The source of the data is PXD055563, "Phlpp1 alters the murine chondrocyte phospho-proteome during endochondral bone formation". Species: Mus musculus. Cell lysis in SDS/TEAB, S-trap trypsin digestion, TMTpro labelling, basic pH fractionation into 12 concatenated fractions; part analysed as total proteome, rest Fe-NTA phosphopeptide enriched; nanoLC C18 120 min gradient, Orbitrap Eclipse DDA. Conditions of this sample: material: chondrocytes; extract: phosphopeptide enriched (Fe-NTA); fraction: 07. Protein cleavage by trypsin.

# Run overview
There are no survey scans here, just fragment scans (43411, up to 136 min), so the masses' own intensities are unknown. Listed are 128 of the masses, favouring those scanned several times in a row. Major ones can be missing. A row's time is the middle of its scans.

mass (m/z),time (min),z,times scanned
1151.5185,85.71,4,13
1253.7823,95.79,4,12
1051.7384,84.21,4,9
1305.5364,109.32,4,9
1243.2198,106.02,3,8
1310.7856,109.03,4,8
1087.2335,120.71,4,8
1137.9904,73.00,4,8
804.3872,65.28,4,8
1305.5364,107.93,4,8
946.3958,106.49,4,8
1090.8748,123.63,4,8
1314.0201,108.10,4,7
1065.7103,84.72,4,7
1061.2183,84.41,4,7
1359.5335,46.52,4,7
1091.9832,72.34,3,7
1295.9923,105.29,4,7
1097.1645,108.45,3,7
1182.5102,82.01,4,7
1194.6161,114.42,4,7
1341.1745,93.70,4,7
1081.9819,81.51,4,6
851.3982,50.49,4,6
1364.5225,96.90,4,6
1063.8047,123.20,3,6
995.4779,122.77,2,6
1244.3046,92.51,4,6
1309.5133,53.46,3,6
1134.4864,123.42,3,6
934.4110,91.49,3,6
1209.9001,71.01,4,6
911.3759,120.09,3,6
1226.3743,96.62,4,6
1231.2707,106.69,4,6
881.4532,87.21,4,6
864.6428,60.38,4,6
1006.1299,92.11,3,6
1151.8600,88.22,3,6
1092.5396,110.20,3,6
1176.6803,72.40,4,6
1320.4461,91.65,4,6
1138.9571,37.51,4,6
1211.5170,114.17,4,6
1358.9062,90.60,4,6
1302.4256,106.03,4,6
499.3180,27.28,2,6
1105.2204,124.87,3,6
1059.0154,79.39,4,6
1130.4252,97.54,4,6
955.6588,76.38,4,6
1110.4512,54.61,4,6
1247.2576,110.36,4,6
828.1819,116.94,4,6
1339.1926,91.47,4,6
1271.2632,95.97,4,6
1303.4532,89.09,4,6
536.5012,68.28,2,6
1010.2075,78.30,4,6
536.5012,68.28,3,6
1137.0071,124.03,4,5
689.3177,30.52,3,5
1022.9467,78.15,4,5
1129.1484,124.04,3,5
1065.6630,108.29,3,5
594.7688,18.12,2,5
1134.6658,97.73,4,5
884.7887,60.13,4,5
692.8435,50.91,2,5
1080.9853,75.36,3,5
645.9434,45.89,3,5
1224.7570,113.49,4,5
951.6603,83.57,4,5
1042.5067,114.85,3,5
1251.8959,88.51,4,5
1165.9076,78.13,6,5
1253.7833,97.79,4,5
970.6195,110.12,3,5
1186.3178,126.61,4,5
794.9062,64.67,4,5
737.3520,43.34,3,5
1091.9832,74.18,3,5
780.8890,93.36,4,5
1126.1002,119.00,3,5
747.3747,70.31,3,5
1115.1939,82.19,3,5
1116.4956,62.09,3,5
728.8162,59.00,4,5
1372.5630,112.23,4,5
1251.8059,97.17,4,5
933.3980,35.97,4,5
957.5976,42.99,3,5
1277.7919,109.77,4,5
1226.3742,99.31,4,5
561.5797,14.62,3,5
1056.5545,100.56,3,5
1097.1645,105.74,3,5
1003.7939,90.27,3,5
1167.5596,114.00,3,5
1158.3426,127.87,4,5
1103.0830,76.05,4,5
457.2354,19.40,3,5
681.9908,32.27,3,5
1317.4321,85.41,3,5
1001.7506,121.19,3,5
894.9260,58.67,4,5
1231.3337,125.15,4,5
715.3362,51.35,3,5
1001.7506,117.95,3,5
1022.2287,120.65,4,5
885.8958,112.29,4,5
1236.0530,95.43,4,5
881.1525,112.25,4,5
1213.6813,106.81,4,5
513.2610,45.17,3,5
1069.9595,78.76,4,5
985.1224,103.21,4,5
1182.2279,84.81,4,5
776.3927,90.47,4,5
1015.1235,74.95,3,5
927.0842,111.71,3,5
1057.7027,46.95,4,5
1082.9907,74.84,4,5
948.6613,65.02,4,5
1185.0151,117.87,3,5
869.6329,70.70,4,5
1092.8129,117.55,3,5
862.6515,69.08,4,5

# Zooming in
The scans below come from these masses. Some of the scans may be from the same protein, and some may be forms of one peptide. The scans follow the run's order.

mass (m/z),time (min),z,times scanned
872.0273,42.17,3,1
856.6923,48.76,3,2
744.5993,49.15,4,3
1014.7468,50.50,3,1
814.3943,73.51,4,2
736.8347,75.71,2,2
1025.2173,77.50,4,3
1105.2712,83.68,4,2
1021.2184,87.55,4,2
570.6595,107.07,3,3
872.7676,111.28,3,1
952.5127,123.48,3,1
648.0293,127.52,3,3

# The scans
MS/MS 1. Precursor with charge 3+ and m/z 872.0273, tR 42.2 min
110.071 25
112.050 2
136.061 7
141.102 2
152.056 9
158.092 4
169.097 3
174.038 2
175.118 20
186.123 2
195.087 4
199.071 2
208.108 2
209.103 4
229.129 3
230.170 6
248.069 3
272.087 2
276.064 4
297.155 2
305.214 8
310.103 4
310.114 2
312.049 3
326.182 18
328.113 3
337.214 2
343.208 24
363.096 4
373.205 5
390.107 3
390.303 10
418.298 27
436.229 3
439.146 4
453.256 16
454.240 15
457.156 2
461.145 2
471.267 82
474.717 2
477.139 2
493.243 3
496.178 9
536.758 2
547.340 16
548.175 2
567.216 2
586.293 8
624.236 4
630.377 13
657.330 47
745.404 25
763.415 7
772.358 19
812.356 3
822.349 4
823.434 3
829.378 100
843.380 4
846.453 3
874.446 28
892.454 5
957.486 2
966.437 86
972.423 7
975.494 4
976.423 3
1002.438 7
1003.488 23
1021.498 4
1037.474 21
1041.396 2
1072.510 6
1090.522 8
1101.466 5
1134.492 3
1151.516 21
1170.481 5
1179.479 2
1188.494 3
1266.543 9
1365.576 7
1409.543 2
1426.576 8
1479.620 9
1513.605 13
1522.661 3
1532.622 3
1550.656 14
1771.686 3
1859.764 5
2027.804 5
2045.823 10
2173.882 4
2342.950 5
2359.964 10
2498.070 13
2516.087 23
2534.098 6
Peak assignments:
175.118	y1 +R
343.208	y3 +PA
471.267	y4 +Q
586.293	y5 +D
657.330	y6 +A
772.358	y7 +D
829.378	y8 +G
966.437	y9 +H
1037.474	y10 +A
1151.516	y11 +N
1266.543	y12 +D
1426.576	y13 +C[Carbamidomethyl]
1513.605	y14 +S
1771.686	y16 +EE
418.298	b1 +[TMTpro]-I
547.340	b2 +E
843.380	b4 +T[Phospho]D
972.423	b5 +E
1101.466	b6 +E
1188.494	b7 +S
158.092	y1-NH3
229.129	y2-NH3
326.182	y3-NH3
453.256	y4-H2O
454.240	y4-NH3
812.356	y8-NH3
474.717	y9-H2O^2+
1134.492	y11-NH3
1409.543	y13-NH3
630.377	b3-H3PO4
745.404	b4-H3PO4
874.446	b5-H3PO4
1003.488	b6-H3PO4
1090.522	b7-H3PO4
1170.481	b7-H2O
1365.576	b9-H3PO4
1479.620	b10-H3PO4
1550.656	b11-H3PO4
1859.764	b14-H3PO4
2045.823	b16-H3PO4
2173.882	b17-H3PO4
390.303	a1
141.102	int. PA-CO
169.097	int. PA
195.087	int. HG
209.103	int. AH
248.069	int. SC[Carbamidomethyl]
276.064	int. C[Carbamidomethyl]D
297.155	int. QPA
310.114	int. HGD
363.096	int. SC[Carbamidomethyl]D
390.107	int. C[Carbamidomethyl]DN
461.145	int. C[Carbamidomethyl]DNA
477.139	int. SC[Carbamidomethyl]DN
110.071	imm(H)
305.214	cleaved tag
Call: [TMTpro]-IET[Phospho]DEESC[Carbamidomethyl]DNAHGDADQPAR
Conf.: 99%
Source protein: Remodeling and spacing factor 1 (Rsf1, E9PWW9)

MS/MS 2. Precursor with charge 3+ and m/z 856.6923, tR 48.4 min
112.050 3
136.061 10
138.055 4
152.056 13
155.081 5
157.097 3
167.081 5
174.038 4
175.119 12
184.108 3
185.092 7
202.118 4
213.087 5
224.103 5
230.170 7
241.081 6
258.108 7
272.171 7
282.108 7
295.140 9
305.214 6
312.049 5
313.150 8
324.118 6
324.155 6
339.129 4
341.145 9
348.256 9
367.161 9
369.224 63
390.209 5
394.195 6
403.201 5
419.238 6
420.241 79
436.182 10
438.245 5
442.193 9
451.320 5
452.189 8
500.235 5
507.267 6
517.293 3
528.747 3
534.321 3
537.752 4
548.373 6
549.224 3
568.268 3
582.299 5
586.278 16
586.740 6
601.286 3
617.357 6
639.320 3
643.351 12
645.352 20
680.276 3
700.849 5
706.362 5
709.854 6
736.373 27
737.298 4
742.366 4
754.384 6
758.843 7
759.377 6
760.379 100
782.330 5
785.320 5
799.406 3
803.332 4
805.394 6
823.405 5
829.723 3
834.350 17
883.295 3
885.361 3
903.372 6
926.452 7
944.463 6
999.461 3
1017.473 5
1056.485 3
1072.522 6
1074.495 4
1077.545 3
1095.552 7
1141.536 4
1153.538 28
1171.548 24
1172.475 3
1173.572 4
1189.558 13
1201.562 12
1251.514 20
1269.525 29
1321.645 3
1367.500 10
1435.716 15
Peak assignments:
175.119	y1 +R
272.171	y2 +P
369.224	y3 +P
680.276	y6 +GSS[Phospho]
737.298	y7 +G
834.350	y8 +P
1367.500	y13
420.241	b1 +[TMTpro]-D
517.293	b2 +P
645.352	b3 +Q
760.379	b4 +D
944.463	b6 +PS
1072.522	b7 +Q
1201.562	b8 +E
438.245	y4-H3PO4
582.299	y6-H3PO4
639.320	y7-H3PO4
736.373	y8-H3PO4
903.372	y9-H3PO4
452.189	y9-H3PO4^2+
1172.475	y12-H3PO4
586.740	y12-H3PO4^2+
1269.525	y13-H3PO4
742.366	b4-H2O
926.452	b6-H2O
617.357	a3
1173.572	a8
155.081	int. PG
157.097	int. PS-CO
167.081	int. PS-H2O
185.092	int. PS
213.087	int. DP
258.108	int. QE
295.140	int. PSQ-H2O
313.150	int. PSQ
341.145	int. PQD
367.161	int. PGPD
442.193	int. PSQE
305.214	cleaved tag
Call: [TMTpro]-DPQDPSQEPGPDS[Phospho]PGGSS[Phospho]PPR
Conf.: 98%
Source protein: Piezo-type mechanosensitive ion channel component 1 (Piezo1, E2JF22)

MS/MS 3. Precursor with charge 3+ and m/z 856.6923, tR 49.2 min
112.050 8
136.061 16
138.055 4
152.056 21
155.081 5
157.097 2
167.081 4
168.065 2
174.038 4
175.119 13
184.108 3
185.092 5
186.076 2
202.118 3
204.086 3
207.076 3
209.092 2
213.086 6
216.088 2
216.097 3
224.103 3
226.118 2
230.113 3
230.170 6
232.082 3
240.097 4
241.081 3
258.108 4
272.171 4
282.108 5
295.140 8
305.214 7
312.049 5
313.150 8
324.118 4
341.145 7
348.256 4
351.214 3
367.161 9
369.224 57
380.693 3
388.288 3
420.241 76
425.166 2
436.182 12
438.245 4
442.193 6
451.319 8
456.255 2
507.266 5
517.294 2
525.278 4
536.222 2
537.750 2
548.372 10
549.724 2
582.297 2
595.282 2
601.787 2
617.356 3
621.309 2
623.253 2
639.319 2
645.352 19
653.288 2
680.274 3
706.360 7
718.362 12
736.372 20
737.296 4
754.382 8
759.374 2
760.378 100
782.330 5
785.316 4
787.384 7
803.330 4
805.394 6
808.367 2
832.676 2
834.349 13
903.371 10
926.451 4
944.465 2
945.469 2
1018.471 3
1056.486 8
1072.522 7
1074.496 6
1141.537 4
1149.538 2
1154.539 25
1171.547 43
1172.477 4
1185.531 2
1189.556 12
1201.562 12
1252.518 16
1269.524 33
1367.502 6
Same precursor as scan 2. The peaks in common include that scan's b8, y1, y2, y3, y6, y7, y8 and y13.
Peak assignments:
175.119	y1 +R
272.171	y2 +P
369.224	y3 +P
536.222	y4 +S[Phospho]
623.253	y5 +S
680.274	y6 +G
737.296	y7 +G
834.349	y8 +P
1367.502	y13
420.241	b1 +[TMTpro]-D
517.294	b2 +P
645.352	b3 +Q
760.378	b4 +D
944.465	b6 +PS
1072.522	b7 +Q
1201.562	b8 +E
351.214	y3-H2O
438.245	y4-H3PO4
525.278	y5-H3PO4
582.297	y6-H3PO4
639.319	y7-H3PO4
736.372	y8-H3PO4
903.371	y9-H3PO4
1172.477	y12-H3PO4
1269.524	y13-H3PO4
926.451	b6-H2O
617.356	a3
155.081	int. PG
157.097	int. PS-CO
167.081	int. PS-H2O
185.092	int. PS
213.086	int. DP
216.097	int. SQ
226.118	int. PQ
230.113	int. QE-CO
240.097	int. QE-H2O
258.108	int. QE
295.140	int. PSQ-H2O
313.150	int. PSQ
341.145	int. PQD
367.161	int. PGPD
442.193	int. PSQE
653.288	int. PQDPSQ
305.214	cleaved tag
945.469	b6 iso1
Call: [TMTpro]-DPQDPSQEPGPDS[Phospho]PGGSS[Phospho]PPR
Conf.: 98%
Source protein: Piezo-type mechanosensitive ion channel component 1 (Piezo1, E2JF22)

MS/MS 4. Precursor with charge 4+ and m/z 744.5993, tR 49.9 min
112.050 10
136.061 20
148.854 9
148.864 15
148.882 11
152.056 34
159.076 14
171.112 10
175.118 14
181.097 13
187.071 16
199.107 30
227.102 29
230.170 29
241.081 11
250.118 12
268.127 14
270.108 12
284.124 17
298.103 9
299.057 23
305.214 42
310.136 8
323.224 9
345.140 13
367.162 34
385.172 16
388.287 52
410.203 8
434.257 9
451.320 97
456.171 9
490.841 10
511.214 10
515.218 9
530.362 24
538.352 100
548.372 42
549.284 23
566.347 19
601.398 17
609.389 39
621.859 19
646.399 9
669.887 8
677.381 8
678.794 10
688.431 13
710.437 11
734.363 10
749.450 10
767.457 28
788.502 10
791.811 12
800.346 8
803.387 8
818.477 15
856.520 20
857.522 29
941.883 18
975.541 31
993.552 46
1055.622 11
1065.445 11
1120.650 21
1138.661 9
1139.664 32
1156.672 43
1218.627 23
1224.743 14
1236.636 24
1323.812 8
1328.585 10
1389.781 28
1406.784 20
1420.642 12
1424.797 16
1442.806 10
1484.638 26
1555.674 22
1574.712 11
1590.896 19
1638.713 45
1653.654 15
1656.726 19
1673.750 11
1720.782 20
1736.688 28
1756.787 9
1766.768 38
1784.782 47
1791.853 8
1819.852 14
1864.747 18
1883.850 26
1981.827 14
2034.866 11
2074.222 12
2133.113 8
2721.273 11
Peak assignments:
451.320	y1 +K[TMTpro]
538.352	y2 +S
609.389	y3 +A
710.437	y4 +T
767.457	y5 +G
993.552	y7 +PE
434.257	b1 +[TMTpro]-E
549.284	b2 +D
734.363	b4 +GQ
791.811	b11^2+
1653.654	b12 +A
941.883	b14^2+ +TQ
1981.827	b15 +V
749.450	y5-H2O
975.541	y7-H2O
803.387	b5-H3PO4
1065.445	b7-H3PO4
678.794	b10-H3PO4^2+
1484.638	b11-H3PO4
1555.674	b12-H3PO4
1656.726	b13-H3PO4
1736.688	b13-H2O
1784.782	b14-H3PO4
1864.747	b14-H2O
1883.850	b15-H3PO4
270.108	int. DGP
284.124	int. PEG
385.172	int. PEGT
305.214	cleaved tag
Call: [TMTpro]-EDGQS[Phospho]M[Oxidation]DGPHQATQVPEGTASK[TMTpro] at M+1
Conf.: 98%
Source protein: Piezo-type mechanosensitive ion channel component 1 (Piezo1, E2JF22)

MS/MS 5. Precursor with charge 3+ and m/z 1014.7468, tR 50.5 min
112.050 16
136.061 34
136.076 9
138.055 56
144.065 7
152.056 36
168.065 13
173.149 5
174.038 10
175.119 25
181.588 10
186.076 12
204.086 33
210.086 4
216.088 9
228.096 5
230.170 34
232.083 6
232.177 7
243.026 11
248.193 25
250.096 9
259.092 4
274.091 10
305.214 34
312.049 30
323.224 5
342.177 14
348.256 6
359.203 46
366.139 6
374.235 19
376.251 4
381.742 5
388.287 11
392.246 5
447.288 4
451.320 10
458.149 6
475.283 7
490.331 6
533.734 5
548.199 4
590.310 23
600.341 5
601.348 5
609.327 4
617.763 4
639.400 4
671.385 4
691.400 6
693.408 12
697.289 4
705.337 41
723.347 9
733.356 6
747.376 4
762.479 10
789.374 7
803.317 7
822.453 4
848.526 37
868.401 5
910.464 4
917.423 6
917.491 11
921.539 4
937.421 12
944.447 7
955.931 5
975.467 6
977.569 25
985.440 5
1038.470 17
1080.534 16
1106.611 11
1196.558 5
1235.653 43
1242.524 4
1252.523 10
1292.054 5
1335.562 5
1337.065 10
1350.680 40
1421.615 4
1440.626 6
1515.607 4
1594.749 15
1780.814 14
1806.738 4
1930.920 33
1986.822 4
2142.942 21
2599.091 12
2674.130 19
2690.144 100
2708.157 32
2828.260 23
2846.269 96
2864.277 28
Peak assignments:
175.119	y1 +R
359.203	y3 +PS
848.526	y5 +GK[TMTpro]
977.569	y6 +E
1106.611	y7 +E
1235.653	y8 +E
1350.680	y9 +D
733.356	y10^2+ +D
1594.749	y11 +E
1780.814	y13 +AD
392.246	b1 +[TMTpro]-S
803.317	b4 +T[Phospho]DD
342.177	y3-NH3
609.327	y8-H2O^2+
475.283	b2-H3PO4
590.310	b3-H3PO4
705.337	b4-H3PO4
868.401	b5-H3PO4
136.076	imm(Y)
305.214	cleaved tag
Call: [TMTpro]-ST[Phospho]DDYS[Phospho]EADEDDEEEGK[TMTpro]PSR
Conf.: 75%
Could also be: [TMTpro]-S[Phospho]TDDYS[Phospho]EADEDDEEEGK[TMTpro]PSR - 15%
The peaks do not settle the modification site.
Source protein: Remodeling and spacing factor 1 (Rsf1, E9PWW9)

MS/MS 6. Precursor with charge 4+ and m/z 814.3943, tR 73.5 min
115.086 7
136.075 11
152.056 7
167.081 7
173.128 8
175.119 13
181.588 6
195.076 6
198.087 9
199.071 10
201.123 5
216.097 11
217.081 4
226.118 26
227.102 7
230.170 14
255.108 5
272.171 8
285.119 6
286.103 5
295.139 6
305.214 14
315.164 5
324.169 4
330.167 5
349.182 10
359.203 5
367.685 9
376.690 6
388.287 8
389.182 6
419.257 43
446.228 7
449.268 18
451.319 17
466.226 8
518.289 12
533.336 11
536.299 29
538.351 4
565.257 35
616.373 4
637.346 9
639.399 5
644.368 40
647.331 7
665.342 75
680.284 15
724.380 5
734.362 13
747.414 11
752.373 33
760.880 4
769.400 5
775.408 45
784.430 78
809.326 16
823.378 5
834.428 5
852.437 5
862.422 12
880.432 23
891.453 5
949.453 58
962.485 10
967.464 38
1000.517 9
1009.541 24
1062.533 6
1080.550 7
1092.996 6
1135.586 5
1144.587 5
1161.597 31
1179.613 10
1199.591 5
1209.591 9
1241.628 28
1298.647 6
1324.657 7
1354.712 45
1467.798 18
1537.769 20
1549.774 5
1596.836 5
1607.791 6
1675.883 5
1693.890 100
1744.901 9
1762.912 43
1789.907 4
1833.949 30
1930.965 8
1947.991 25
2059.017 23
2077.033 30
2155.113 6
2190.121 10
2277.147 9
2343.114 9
Peak assignments:
175.119	y1 +R
349.182	y3 +SS
565.257	y5 +SE
680.284	y6 +D
809.326	y7 +E
1241.628	y8 +K[TMTpro]
1354.712	y9 +L
1467.798	y10 +I
1596.836	y11 +E
1693.890	y12 +P
449.268	b2 +[TMTpro]-GS
536.299	b3 +S
665.342	b4 +E
752.373	b5 +S
880.432	b6 +Q
967.464	b7 +S
1080.550	b8 +L
1209.591	b9 +E
1675.883	y12-H2O
1762.912	y13-H3PO4
1833.949	y14-H3PO4
1947.991	y15-H3PO4
2077.033	y16-H3PO4
2190.121	y17-H3PO4
2277.147	y18-H3PO4
518.289	b3-H2O
647.331	b4-H2O
734.362	b5-H2O
862.422	b6-H2O
949.453	b7-H2O
1062.533	b8-H2O
637.346	a4
724.380	a5
852.437	a6
173.128	int. SL-CO
198.087	int. SQ-H2O
199.071	int. SE-H2O
201.123	int. SL
216.097	int. SQ
217.081	int. SE
227.102	int. PE
330.167	int. SLE
305.214	cleaved tag
Call: [TMTpro]-GSSESQSLENAS[Phospho]PEILK[TMTpro]EDSESSR
Conf.: 99%
Source protein: Remodeling and spacing factor 1 (Rsf1, E9PWW9)

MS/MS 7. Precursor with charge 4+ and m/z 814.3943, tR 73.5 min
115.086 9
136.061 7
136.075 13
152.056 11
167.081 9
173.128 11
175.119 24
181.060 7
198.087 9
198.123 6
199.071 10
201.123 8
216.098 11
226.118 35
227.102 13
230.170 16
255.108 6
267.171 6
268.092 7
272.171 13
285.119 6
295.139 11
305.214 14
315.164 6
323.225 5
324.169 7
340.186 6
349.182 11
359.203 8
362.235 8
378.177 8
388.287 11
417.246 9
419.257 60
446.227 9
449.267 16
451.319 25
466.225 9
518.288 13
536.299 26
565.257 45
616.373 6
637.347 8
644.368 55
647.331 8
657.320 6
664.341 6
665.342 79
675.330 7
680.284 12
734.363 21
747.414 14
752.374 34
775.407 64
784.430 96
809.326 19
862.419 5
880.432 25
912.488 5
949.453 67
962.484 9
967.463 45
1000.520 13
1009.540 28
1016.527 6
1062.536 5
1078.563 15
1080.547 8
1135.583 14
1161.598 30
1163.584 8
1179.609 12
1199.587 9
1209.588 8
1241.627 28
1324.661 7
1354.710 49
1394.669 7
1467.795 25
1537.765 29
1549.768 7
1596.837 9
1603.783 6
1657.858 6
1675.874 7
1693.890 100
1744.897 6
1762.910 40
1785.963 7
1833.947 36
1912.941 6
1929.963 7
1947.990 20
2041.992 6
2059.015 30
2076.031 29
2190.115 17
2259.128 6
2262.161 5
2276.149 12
The same precursor as scan 6 and at about the same time. Recurring here: scan 6's y5, y6, y7, y8, y9, y10, y11 and y12.
Peak assignments:
175.119	y1 +R
349.182	y3 +SS
565.257	y5 +SE
680.284	y6 +D
809.326	y7 +E
1241.627	y8 +K[TMTpro]
1354.710	y9 +L
1467.795	y10 +I
1596.837	y11 +E
1693.890	y12 +P
362.235	b1 +[TMTpro]-G
449.267	b2 +S
536.299	b3 +S
665.342	b4 +E
752.374	b5 +S
880.432	b6 +Q
967.463	b7 +S
1080.547	b8 +L
1209.588	b9 +E
1394.669	b11 +NA
1675.874	y12-H2O
1762.910	y13-H3PO4
1833.947	y14-H3PO4
1947.990	y15-H3PO4
2190.115	y17-H3PO4
518.288	b3-H2O
647.331	b4-H2O
734.363	b5-H2O
862.419	b6-H2O
949.453	b7-H2O
1062.536	b8-H2O
637.347	a4
173.128	int. SL-CO
198.087	int. SQ-H2O
201.123	int. SL
216.098	int. SQ
227.102	int. PE
340.186	int. PEI
305.214	cleaved tag
Call: [TMTpro]-GSSESQSLENAS[Phospho]PEILK[TMTpro]EDSESSR
Conf.: 99%
Source protein: Remodeling and spacing factor 1 (Rsf1, E9PWW9)

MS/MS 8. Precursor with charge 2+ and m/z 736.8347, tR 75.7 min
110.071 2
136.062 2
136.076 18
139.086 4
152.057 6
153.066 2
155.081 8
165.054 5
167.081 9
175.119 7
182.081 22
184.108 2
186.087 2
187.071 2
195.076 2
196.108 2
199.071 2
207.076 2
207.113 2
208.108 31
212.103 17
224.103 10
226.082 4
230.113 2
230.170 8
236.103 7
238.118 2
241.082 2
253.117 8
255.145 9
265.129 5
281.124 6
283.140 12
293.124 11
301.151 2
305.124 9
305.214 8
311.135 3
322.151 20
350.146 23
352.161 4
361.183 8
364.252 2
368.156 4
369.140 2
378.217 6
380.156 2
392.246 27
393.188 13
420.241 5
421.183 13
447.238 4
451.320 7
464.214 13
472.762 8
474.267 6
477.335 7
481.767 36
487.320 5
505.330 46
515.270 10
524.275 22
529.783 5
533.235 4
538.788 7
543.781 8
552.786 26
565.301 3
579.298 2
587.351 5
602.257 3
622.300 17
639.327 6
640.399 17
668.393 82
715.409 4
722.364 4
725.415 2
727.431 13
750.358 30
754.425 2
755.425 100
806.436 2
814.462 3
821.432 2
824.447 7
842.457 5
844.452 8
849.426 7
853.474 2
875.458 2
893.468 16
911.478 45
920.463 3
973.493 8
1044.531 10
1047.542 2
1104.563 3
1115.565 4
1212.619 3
Peak assignments:
182.081	y1 +Y
253.117	y2 +A
464.214	y5 +PGG
392.246	b1 +[TMTpro]-S
505.330	b2 +L
668.393	b3 +Y
755.425	b4 +S
842.457	b5 +S
533.235	y6-H3PO4
487.320	b2-H2O
824.447	b5-H2O
911.478	b6-H3PO4
364.252	a1
477.335	a2
640.399	a3
727.431	a4
814.462	a5
186.087	int. GGA
212.103	int. PGG
283.140	int. PGGA
136.076	imm(Y)
305.214	cleaved tag
Call: [TMTpro]-SLYSSS[Phospho]PGGAY
Conf.: 99%
Source protein: Vimentin (Vim, P20152)

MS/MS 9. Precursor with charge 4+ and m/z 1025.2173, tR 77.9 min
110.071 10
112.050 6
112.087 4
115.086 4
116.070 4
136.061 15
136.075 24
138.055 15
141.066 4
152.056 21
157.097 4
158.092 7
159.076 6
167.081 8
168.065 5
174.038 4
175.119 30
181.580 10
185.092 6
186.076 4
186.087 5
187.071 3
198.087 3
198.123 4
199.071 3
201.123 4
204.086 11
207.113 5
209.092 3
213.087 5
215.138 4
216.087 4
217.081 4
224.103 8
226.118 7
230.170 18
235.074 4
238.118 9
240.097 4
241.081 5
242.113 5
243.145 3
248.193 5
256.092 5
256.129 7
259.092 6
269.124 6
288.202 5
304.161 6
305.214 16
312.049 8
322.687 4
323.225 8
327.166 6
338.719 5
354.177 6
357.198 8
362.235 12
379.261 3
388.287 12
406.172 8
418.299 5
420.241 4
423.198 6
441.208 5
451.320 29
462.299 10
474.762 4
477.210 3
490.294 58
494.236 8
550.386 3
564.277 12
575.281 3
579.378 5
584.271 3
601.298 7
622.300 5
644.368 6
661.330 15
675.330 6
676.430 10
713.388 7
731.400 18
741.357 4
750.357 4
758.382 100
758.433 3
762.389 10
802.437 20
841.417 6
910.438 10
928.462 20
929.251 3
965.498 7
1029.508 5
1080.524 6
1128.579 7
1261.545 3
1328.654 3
Peak assignments:
175.119	y1 +R
304.161	y2 +E
564.277	y4 +PY
661.330	y5 +P
758.382	y6 +P
362.235	b1 +[TMTpro]-G
490.294	b2 +Q
644.368	b4 +PG
731.400	b5 +S
802.437	b6 +A
965.498	b7 +Y
1080.524	b8 +D
158.092	y1-NH3
741.357	y6-NH3
841.417	y7-H3PO4
713.388	b5-H2O
462.299	a2
141.066	int. SA-H2O
157.097	int. PS-CO
159.076	int. SA
167.081	int. PS-H2O
185.092	int. PS
186.087	int. GQ
198.123	int. QP-CO
201.123	int. LS
224.103	int. PGS-H2O
226.118	int. QP
235.074	int. SM[Oxidation]
238.118	int. PSA-H2O
242.113	int. PGS
256.129	int. PSA
327.166	int. PSAA
584.271	int. PPPYE
112.087	imm(R-NH3)
136.075	imm(Y)
305.214	cleaved tag
Call: [TMTpro]-GQPGSAYDGTGQPSAAYLSM[Oxidation]SQGAVANANST[Phospho]PPPYER
Conf.: 80%
Could also be: [TMTpro]-GQPGSAYDGTGQPSAAYLSM[Oxidation]SQGAVANANS[Phospho]TPPPYER - 5%
The peaks do not settle the modification site.
Source protein: RNA-binding protein 14 (Rbm14, Q8C2Q3)

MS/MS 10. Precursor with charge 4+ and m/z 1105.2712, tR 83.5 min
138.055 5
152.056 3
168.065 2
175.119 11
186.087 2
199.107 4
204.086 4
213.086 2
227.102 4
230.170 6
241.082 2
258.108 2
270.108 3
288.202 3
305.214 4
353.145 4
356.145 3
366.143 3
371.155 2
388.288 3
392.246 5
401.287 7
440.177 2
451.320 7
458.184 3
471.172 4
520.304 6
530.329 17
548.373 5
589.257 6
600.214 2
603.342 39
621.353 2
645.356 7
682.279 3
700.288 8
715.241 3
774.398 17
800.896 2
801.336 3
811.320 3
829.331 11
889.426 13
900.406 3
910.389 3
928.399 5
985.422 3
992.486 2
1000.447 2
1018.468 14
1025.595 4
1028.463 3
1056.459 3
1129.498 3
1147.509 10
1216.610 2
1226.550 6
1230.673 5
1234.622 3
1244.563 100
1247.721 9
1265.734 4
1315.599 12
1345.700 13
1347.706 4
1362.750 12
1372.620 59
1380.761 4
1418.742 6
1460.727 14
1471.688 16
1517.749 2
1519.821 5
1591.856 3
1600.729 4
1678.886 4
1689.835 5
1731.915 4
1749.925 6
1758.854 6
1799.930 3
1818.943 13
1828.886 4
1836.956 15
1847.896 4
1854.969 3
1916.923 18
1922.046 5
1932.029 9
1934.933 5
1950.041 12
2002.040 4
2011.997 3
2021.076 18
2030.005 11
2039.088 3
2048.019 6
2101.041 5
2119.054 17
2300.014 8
Peak assignments:
175.119	y1 +R
288.202	y2 +L
401.287	y3 +L
530.329	y4 +E
645.356	y5 +D
774.398	y6 +E
889.426	y7 +D
1018.468	y8 +E
1147.509	y9 +E
1244.563	y10 +P
1315.599	y11 +A
1372.620	y12 +G
1471.688	y13 +V
1600.729	y14 +E
392.246	b1 +[TMTpro]-S
520.304	b2 +Q
1230.673	b5 +T[Phospho]PK[TMTpro]
1345.700	b6 +D
1460.727	b7 +N[Deamidated]
1517.749	b8 +G
1689.835	b10 +TA
1847.896	b12 +SA
1934.933	b13 +S
2048.019	b14 +L
2119.054	b15 +A
1129.498	y9-H2O
1226.550	y10-H2O
603.342	b3-H3PO4
1247.721	b6-H3PO4
1362.750	b7-H3PO4
800.896	b9-H2O^2+
1591.856	b10-H3PO4
1678.886	b11-H3PO4
1758.854	b11-H2O
1749.925	b12-H3PO4
1836.956	b13-H3PO4
1916.923	b13-H2O
1950.041	b14-H3PO4
2030.005	b14-H2O
2021.076	b15-H3PO4
2101.041	b15-H2O
186.087	int. GQ
199.107	int. PE-CO
227.102	int. PE
258.108	int. QE
356.145	int. PEE
471.172	int. PEED
600.214	int. PEEDE
715.241	int. PEEDED
305.214	cleaved tag
Call: [TMTpro]-SQT[Phospho]PK[TMTpro]DN[Deamidated]GTASASLAPNGTSGGQEVGAPEEDEDELLR at M+1
Conf.: 90%
Source protein: Remodeling and spacing factor 1 (Rsf1, E9PWW9)

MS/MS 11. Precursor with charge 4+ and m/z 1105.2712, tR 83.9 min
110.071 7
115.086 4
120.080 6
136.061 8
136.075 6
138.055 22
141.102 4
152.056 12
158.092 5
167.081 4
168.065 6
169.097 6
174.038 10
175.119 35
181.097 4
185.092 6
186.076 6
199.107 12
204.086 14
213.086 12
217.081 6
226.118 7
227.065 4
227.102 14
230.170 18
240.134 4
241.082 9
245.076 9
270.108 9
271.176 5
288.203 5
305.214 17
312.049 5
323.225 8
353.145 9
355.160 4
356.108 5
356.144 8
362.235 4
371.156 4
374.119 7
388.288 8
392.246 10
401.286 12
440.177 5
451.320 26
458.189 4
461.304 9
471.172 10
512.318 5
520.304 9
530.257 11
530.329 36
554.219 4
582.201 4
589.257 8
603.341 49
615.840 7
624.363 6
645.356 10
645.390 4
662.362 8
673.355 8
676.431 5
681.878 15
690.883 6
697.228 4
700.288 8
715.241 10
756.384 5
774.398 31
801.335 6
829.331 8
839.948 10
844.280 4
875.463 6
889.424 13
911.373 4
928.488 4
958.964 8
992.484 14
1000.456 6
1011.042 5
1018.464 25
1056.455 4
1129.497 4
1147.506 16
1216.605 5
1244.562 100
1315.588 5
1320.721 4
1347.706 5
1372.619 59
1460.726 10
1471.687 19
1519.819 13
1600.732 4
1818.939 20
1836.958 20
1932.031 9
Peak assignments:
175.119	y1 +R
288.203	y2 +L
401.286	y3 +L
530.329	y4 +E
645.356	y5 +D
774.398	y6 +E
889.424	y7 +D
1018.464	y8 +E
1147.506	y9 +E
1244.562	y10 +P
1315.588	y11 +A
1372.619	y12 +G
1471.687	y13 +V
1600.732	y14 +E
392.246	b1 +[TMTpro]-S
520.304	b2 +Q
615.840	b5^2+ +T[Phospho]PK[TMTpro]
673.355	b6^2+ +D
1460.726	b7 +N[Deamidated]
158.092	y1-NH3
271.176	y2-NH3
512.318	y4-H2O
756.384	y6-H2O
1000.456	y8-H2O
1129.497	y9-H2O
603.341	b3-H3PO4
624.363	b6-H3PO4^2+
681.878	b7-H3PO4^2+
839.948	b11-H3PO4^2+
875.463	b12-H3PO4^2+
1836.958	b13-H3PO4
958.964	b13-H2O^2+
1011.042	b15-H3PO4^2+
141.102	int. AP-CO
169.097	int. AP
199.107	int. PE-CO
217.081	int. ED-CO
226.118	int. GAP
227.065	int. ED-H2O
227.102	int. PE
245.076	int. ED
355.160	int. GAPE
356.108	int. EED-H2O
356.144	int. PEE
374.119	int. EED
471.172	int. PEED
645.390	int. PK[TMTpro]D
715.241	int. PEEDED
305.214	cleaved tag
Call: [TMTpro]-SQT[Phospho]PK[TMTpro]DN[Deamidated]GTASASLAPNGTSGGQEVGAPEEDEDELLR at M+1
Conf.: 90%
Source protein: Remodeling and spacing factor 1 (Rsf1, E9PWW9)

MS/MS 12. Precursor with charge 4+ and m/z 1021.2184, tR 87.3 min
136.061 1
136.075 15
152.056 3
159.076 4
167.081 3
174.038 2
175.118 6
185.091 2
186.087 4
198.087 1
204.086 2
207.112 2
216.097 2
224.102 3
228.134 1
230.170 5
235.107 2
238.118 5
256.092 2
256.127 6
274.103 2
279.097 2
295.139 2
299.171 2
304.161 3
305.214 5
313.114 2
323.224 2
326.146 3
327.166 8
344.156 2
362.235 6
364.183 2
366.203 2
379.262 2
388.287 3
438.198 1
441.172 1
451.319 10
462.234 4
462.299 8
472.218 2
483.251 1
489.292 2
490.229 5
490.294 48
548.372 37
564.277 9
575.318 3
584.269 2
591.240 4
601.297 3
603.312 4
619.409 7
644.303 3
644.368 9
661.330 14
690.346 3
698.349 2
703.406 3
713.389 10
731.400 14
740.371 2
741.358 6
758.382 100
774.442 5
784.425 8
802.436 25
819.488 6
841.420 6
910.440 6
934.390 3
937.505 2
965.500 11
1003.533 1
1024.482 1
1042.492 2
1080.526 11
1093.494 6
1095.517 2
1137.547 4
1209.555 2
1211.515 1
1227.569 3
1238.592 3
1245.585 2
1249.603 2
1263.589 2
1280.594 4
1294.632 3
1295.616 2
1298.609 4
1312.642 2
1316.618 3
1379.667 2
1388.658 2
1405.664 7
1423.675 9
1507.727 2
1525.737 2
Peak assignments:
175.118	y1 +R
304.161	y2 +E
564.277	y4 +PY
661.330	y5 +P
758.382	y6 +P
1211.515	y10
362.235	b1 +[TMTpro]-G
490.294	b2 +Q
644.368	b4 +PG
731.400	b5 +S
802.436	b6 +A
965.500	b7 +Y
1080.526	b8 +D
1137.547	b9 +G
1238.592	b10 +T
1295.616	b11 +G
1423.675	b12 +Q
644.303	y5-NH3
740.371	y6-H2O
741.358	y6-NH3
841.420	y7-H3PO4
1042.492	y9-H3PO4
1227.569	y11-H3PO4
1298.609	y12-H3PO4
1525.737	y15-H3PO4
713.389	b5-H2O
784.425	b6-H2O
1405.664	b12-H2O
462.299	a2
703.406	a5
774.442	a6
937.505	a7
159.076	int. SA
167.081	int. PS-H2O
185.091	int. PS
186.087	int. GQ
198.087	int. SQ-H2O
207.112	int. AY-CO
216.097	int. SQ
228.134	int. GAV
235.107	int. AY
238.118	int. PSA-H2O
256.092	int. DGT-H2O
256.127	int. PSA
274.103	int. DGT
279.097	int. YD
299.171	int. GAVA
327.166	int. PSAA
344.156	int. GTGQ
490.229	int. PSAAY
584.269	int. PPPYE
591.240	int. PGSAYD
603.312	int. PSAAYL
136.075	imm(Y)
305.214	cleaved tag
Call: [TMTpro]-GQPGSAYDGTGQPSAAYLSMSQGAVANANST[Phospho]PPPYER
Conf.: 85%
Could also be: [TMTpro]-GQPGSAYDGTGQPSAAYLSMSQGAVANANS[Phospho]TPPPYER - 10%
The peaks do not settle the modification site.
Source protein: RNA-binding protein 14 (Rbm14, Q8C2Q3)

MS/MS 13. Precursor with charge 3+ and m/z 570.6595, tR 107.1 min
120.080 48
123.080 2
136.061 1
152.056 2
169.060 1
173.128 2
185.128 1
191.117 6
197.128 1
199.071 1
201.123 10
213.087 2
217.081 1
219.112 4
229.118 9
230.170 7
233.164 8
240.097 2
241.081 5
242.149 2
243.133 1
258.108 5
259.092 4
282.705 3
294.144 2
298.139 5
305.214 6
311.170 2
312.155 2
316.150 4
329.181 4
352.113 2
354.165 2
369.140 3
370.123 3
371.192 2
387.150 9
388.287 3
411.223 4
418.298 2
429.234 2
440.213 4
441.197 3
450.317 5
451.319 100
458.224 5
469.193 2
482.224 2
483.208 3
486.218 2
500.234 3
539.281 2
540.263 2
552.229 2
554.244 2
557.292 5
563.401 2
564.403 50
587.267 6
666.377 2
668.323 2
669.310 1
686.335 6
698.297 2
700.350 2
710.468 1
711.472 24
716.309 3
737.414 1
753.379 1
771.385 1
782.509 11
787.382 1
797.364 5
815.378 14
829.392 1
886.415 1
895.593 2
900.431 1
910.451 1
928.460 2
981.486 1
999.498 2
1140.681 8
Peak assignments:
451.319	y1 +K[TMTpro]
564.403	y2 +L
282.705	y2^2+
711.472	y3 +F
782.509	y4 +A
895.593	y5 +I
229.118	b2 +VE
316.150	b3 +S
429.234	b4 +L
557.292	b5 +Q
686.335	b6 +E
815.378	b7 +E
928.460	b8 +I
999.498	b9 +A
298.139	b3-H2O
411.223	b4-H2O
539.281	b5-H2O
540.263	b5-NH3
668.323	b6-H2O
669.310	b6-NH3
797.364	b7-H2O
910.451	b8-H2O
981.486	b9-H2O
201.123	a2
787.382	a7
185.128	int. IA
191.117	int. AF-CO
199.071	int. ES-H2O
217.081	int. ES
219.112	int. AF
240.097	int. QE-H2O
241.081	int. EE-H2O
242.149	int. LQ
243.133	int. EI
258.108	int. QE
259.092	int. EE
311.170	int. SLQ-H2O
329.181	int. SLQ
369.140	int. QEE-H2O
371.192	int. LQE
387.150	int. QEE
458.224	int. ESLQ
500.234	int. LQEE
120.080	imm(F)
305.214	cleaved tag
Call: VESLQEEIAFLK[TMTpro]
Conf.: 99%
Source protein: Vimentin (Vim, P20152)

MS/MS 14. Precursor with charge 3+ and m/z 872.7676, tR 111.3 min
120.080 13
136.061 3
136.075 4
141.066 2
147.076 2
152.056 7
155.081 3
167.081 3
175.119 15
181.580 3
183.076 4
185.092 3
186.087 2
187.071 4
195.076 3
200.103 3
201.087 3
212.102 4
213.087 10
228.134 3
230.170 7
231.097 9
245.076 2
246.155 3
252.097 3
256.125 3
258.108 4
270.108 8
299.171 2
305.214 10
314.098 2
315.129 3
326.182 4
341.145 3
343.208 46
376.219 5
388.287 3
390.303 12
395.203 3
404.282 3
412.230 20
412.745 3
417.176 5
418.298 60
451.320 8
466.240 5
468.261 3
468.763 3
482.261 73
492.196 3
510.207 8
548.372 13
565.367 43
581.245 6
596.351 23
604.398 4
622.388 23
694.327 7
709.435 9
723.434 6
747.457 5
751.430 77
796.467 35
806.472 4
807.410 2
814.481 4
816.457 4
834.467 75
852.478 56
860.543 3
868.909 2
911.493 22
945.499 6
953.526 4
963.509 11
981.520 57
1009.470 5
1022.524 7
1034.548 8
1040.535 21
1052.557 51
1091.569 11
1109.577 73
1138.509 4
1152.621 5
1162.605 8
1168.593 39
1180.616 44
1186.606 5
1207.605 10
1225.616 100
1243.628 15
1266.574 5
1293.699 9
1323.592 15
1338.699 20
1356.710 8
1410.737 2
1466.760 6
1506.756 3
Peak assignments:
175.119	y1 +R
246.155	y2 +A
343.208	y3 +P
510.207	y4 +S[Phospho]
581.245	y5 +A
694.327	y6 +L
807.410	y7 +L
1009.470	y9 +DS
1138.509	y10 +E
1266.574	y12 +GA
1323.592	y13 +G
418.298	b1 +[TMTpro]-I
565.367	b2 +F
622.388	b3 +G
751.430	b4 +E
852.478	b5 +T
981.520	b6 +E
1052.557	b7 +A
1109.577	b8 +G
1180.616	b9 +A
1293.699	b10 +L
326.182	y3-NH3
412.230	y4-H3PO4
492.196	y4-H2O
596.351	y6-H3PO4
709.435	y7-H3PO4
395.203	y7-H2O^2+
796.467	y8-H3PO4
911.493	y9-H3PO4
1040.535	y10-H3PO4
1168.593	y12-H3PO4
1225.616	y13-H3PO4
1338.699	y14-H3PO4
1466.760	y16-H3PO4
834.467	b5-H2O
963.509	b6-H2O
1034.548	b7-H2O
1091.569	b8-H2O
1162.605	b9-H2O
390.303	a1
723.434	a4
953.526	a6
1152.621	a9
183.076	int. EA-H2O
186.087	int. GGA
187.071	int. GE
200.103	int. AGA
201.087	int. EA
213.087	int. ET-H2O
228.134	int. LGG
231.097	int. ET
245.076	int. ED
258.108	int. EAG
299.171	int. GALG
315.129	int. GGAE
120.080	imm(F)
305.214	cleaved tag
Call: [TMTpro]-IFGETEAGALGGAEDSLLAS[Phospho]PAR
Conf.: 99%
Source protein: Homeobox protein Nkx-3.2 (Nkx3-2, P97503)

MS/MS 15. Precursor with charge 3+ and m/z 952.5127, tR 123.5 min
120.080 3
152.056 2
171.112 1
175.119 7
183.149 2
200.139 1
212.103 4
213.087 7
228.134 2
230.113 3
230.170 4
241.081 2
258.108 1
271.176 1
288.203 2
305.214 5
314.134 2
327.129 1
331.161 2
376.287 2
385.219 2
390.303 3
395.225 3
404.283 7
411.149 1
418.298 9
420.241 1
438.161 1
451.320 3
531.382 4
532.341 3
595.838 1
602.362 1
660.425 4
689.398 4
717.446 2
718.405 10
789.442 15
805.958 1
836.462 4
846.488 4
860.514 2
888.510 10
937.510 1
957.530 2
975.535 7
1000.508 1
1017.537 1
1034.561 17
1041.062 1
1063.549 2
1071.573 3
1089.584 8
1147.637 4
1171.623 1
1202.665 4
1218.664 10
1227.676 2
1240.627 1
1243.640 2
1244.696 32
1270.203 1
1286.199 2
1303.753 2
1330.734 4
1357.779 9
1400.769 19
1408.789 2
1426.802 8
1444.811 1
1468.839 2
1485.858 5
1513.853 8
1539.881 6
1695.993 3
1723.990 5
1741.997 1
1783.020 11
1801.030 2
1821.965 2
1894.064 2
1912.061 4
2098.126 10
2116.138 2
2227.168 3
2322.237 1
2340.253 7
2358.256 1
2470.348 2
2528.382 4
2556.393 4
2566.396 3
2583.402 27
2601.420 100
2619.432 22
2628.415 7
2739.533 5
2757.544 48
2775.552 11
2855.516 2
Peak assignments:
175.119	y1 +R
288.203	y2 +L
602.362	y5 +SLN
689.398	y6 +S
836.462	y7 +F
937.510	y8 +T
1034.561	y9 +P
1147.637	y10 +L
1244.696	y11 +P
1357.779	y12 +L
418.298	b1 +[TMTpro]-L
531.382	b2 +L
660.425	b3 +E
717.446	b4 +G
846.488	b5 +E
975.535	b6 +E
1218.664	b8 +SR
1821.965	b13
271.176	y2-NH3
385.219	y3-NH3
1017.537	y9-NH3
1227.676	y11-NH3
1426.802	y13-H3PO4
1539.881	y14-H3PO4
1695.993	y15-H3PO4
1783.020	y16-H3PO4
1912.061	y17-H3PO4
2098.126	y19-H3PO4
2227.168	y20-H3PO4
2340.253	y21-H3PO4
1400.769	b10-H3PO4
1513.853	b11-H3PO4
805.958	b12-H3PO4^2+
1723.990	b13-H3PO4
2470.348	b20-H3PO4
390.303	a1
2855.516	p
200.139	int. LN-CO
228.134	int. LN
120.080	imm(F)
305.214	cleaved tag
Call: [TMTpro]-LLEGEESRIS[Phospho]LPLPTFSSLNLR
Conf.: 95%
Source protein: Vimentin (Vim, P20152)

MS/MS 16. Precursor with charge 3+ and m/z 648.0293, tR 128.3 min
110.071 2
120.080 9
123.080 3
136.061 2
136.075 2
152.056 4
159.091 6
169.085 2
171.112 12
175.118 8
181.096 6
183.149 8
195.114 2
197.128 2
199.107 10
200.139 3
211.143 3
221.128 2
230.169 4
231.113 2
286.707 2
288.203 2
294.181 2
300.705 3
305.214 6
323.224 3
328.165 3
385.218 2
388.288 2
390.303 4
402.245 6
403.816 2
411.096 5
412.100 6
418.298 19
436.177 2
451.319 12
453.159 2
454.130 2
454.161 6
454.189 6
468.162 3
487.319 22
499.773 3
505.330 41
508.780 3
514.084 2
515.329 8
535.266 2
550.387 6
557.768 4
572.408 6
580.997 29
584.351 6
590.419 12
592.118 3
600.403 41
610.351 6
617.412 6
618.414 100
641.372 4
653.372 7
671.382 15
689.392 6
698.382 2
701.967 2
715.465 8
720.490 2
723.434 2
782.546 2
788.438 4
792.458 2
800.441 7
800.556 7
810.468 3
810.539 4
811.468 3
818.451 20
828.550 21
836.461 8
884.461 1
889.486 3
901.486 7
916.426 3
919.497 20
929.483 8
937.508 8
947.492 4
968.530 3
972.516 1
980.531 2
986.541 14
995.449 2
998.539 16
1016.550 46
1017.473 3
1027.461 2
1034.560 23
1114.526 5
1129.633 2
Against scan 15, this peptide measures about 913.45 Da lighter. Shared peaks include that scan's b1, y1 and y2.
Peak assignments:
175.118	y1 +R
288.203	y2 +L
402.245	y3 +N
515.329	y4 +L
916.426	y7 +FSS[Phospho]
1017.473	y8 +T
1114.526	y9 +P
557.768	y9^2+
418.298	b1 +[TMTpro]-I
505.330	b2 +S
618.414	b3 +L
715.465	b4 +P
828.550	b5 +L
385.218	y3-NH3
584.351	y5-H3PO4
671.382	y6-H3PO4
818.451	y7-H3PO4
919.497	y8-H3PO4
1016.550	y9-H3PO4
508.780	y9-H3PO4^2+
1129.633	y10-H3PO4
487.319	b2-H2O
600.403	b3-H2O
810.539	b5-H2O
390.303	a1
590.419	a3
800.556	a5
171.112	int. PT-CO
181.096	int. PT-H2O
183.149	int. LP-CO
199.107	int. PT
211.143	int. LP
120.080	imm(F)
305.214	cleaved tag
Call: [TMTpro]-ISLPLPTFSS[Phospho]LNLR
Conf.: 85%
Could also be: [TMTpro]-ISLPLPTFS[Phospho]SLNLR - 5%
The peaks do not settle the modification site.
Source protein: Vimentin (Vim, P20152)

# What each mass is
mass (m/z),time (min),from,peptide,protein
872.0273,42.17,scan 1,[TMTpro]-IET[Phospho]DEESC[Carbamidomethyl]DNAHGDADQPAR,Rsf1
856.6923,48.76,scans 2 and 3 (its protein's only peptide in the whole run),[TMTpro]-DPQDPSQEPGPDS[Phospho]PGGSS[Phospho]PPR,Piezo1 (rests on one peptide)
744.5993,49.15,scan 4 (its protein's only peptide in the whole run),[TMTpro]-EDGQS[Phospho]M[Oxidation]DGPHQATQVPEGTASK[TMTpro] at M+1,Piezo1 (rests on one peptide)
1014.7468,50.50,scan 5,[TMTpro]-ST[Phospho]DDYS[Phospho]EADEDDEEEGK[TMTpro]PSR (site uncertain),Rsf1
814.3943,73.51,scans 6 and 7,[TMTpro]-GSSESQSLENAS[Phospho]PEILK[TMTpro]EDSESSR,Rsf1
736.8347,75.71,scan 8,[TMTpro]-SLYSSS[Phospho]PGGAY,Vim
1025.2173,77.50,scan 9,[TMTpro]-GQPGSAYDGTGQPSAAYLSM[Oxidation]SQGAVANANST[Phospho]PPPYER (site uncertain),Rbm14
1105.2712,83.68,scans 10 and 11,[TMTpro]-SQT[Phospho]PK[TMTpro]DN[Deamidated]GTASASLAPNGTSGGQEVGAPEEDEDELLR at M+1,Rsf1
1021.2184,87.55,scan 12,[TMTpro]-GQPGSAYDGTGQPSAAYLSMSQGAVANANST[Phospho]PPPYER (site uncertain),Rbm14
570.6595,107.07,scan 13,VESLQEEIAFLK[TMTpro],Vim
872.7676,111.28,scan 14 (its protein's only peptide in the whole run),[TMTpro]-IFGETEAGALGGAEDSLLAS[Phospho]PAR,Nkx3-2 (rests on one peptide)
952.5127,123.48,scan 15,[TMTpro]-LLEGEESRIS[Phospho]LPLPTFSSLNLR,Vim
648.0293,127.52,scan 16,[TMTpro]-ISLPLPTFSS[Phospho]LNLR (site uncertain),Vim

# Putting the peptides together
- Scans 1, 5, 6, 7, 10 and 11: 4 peptides of Remodeling and spacing factor 1 (Rsf1, E9PWW9). These scans cover residues 657-680, 1281-1300, 1306-1325 and 1391-1427 of its 1441 residues.
- Scans 2, 3 and 4: 2 peptides of Piezo-type mechanosensitive ion channel component 1 (Piezo1, E2JF22). These scans cover residues 754-775 and 1373-1393 of its 2547 residues.
- Scans 8, 13, 15 and 16: 4 peptides of Vimentin (Vim, P20152). These scans cover residues 51-61, 224-235 and 403-424 of its 466 residues.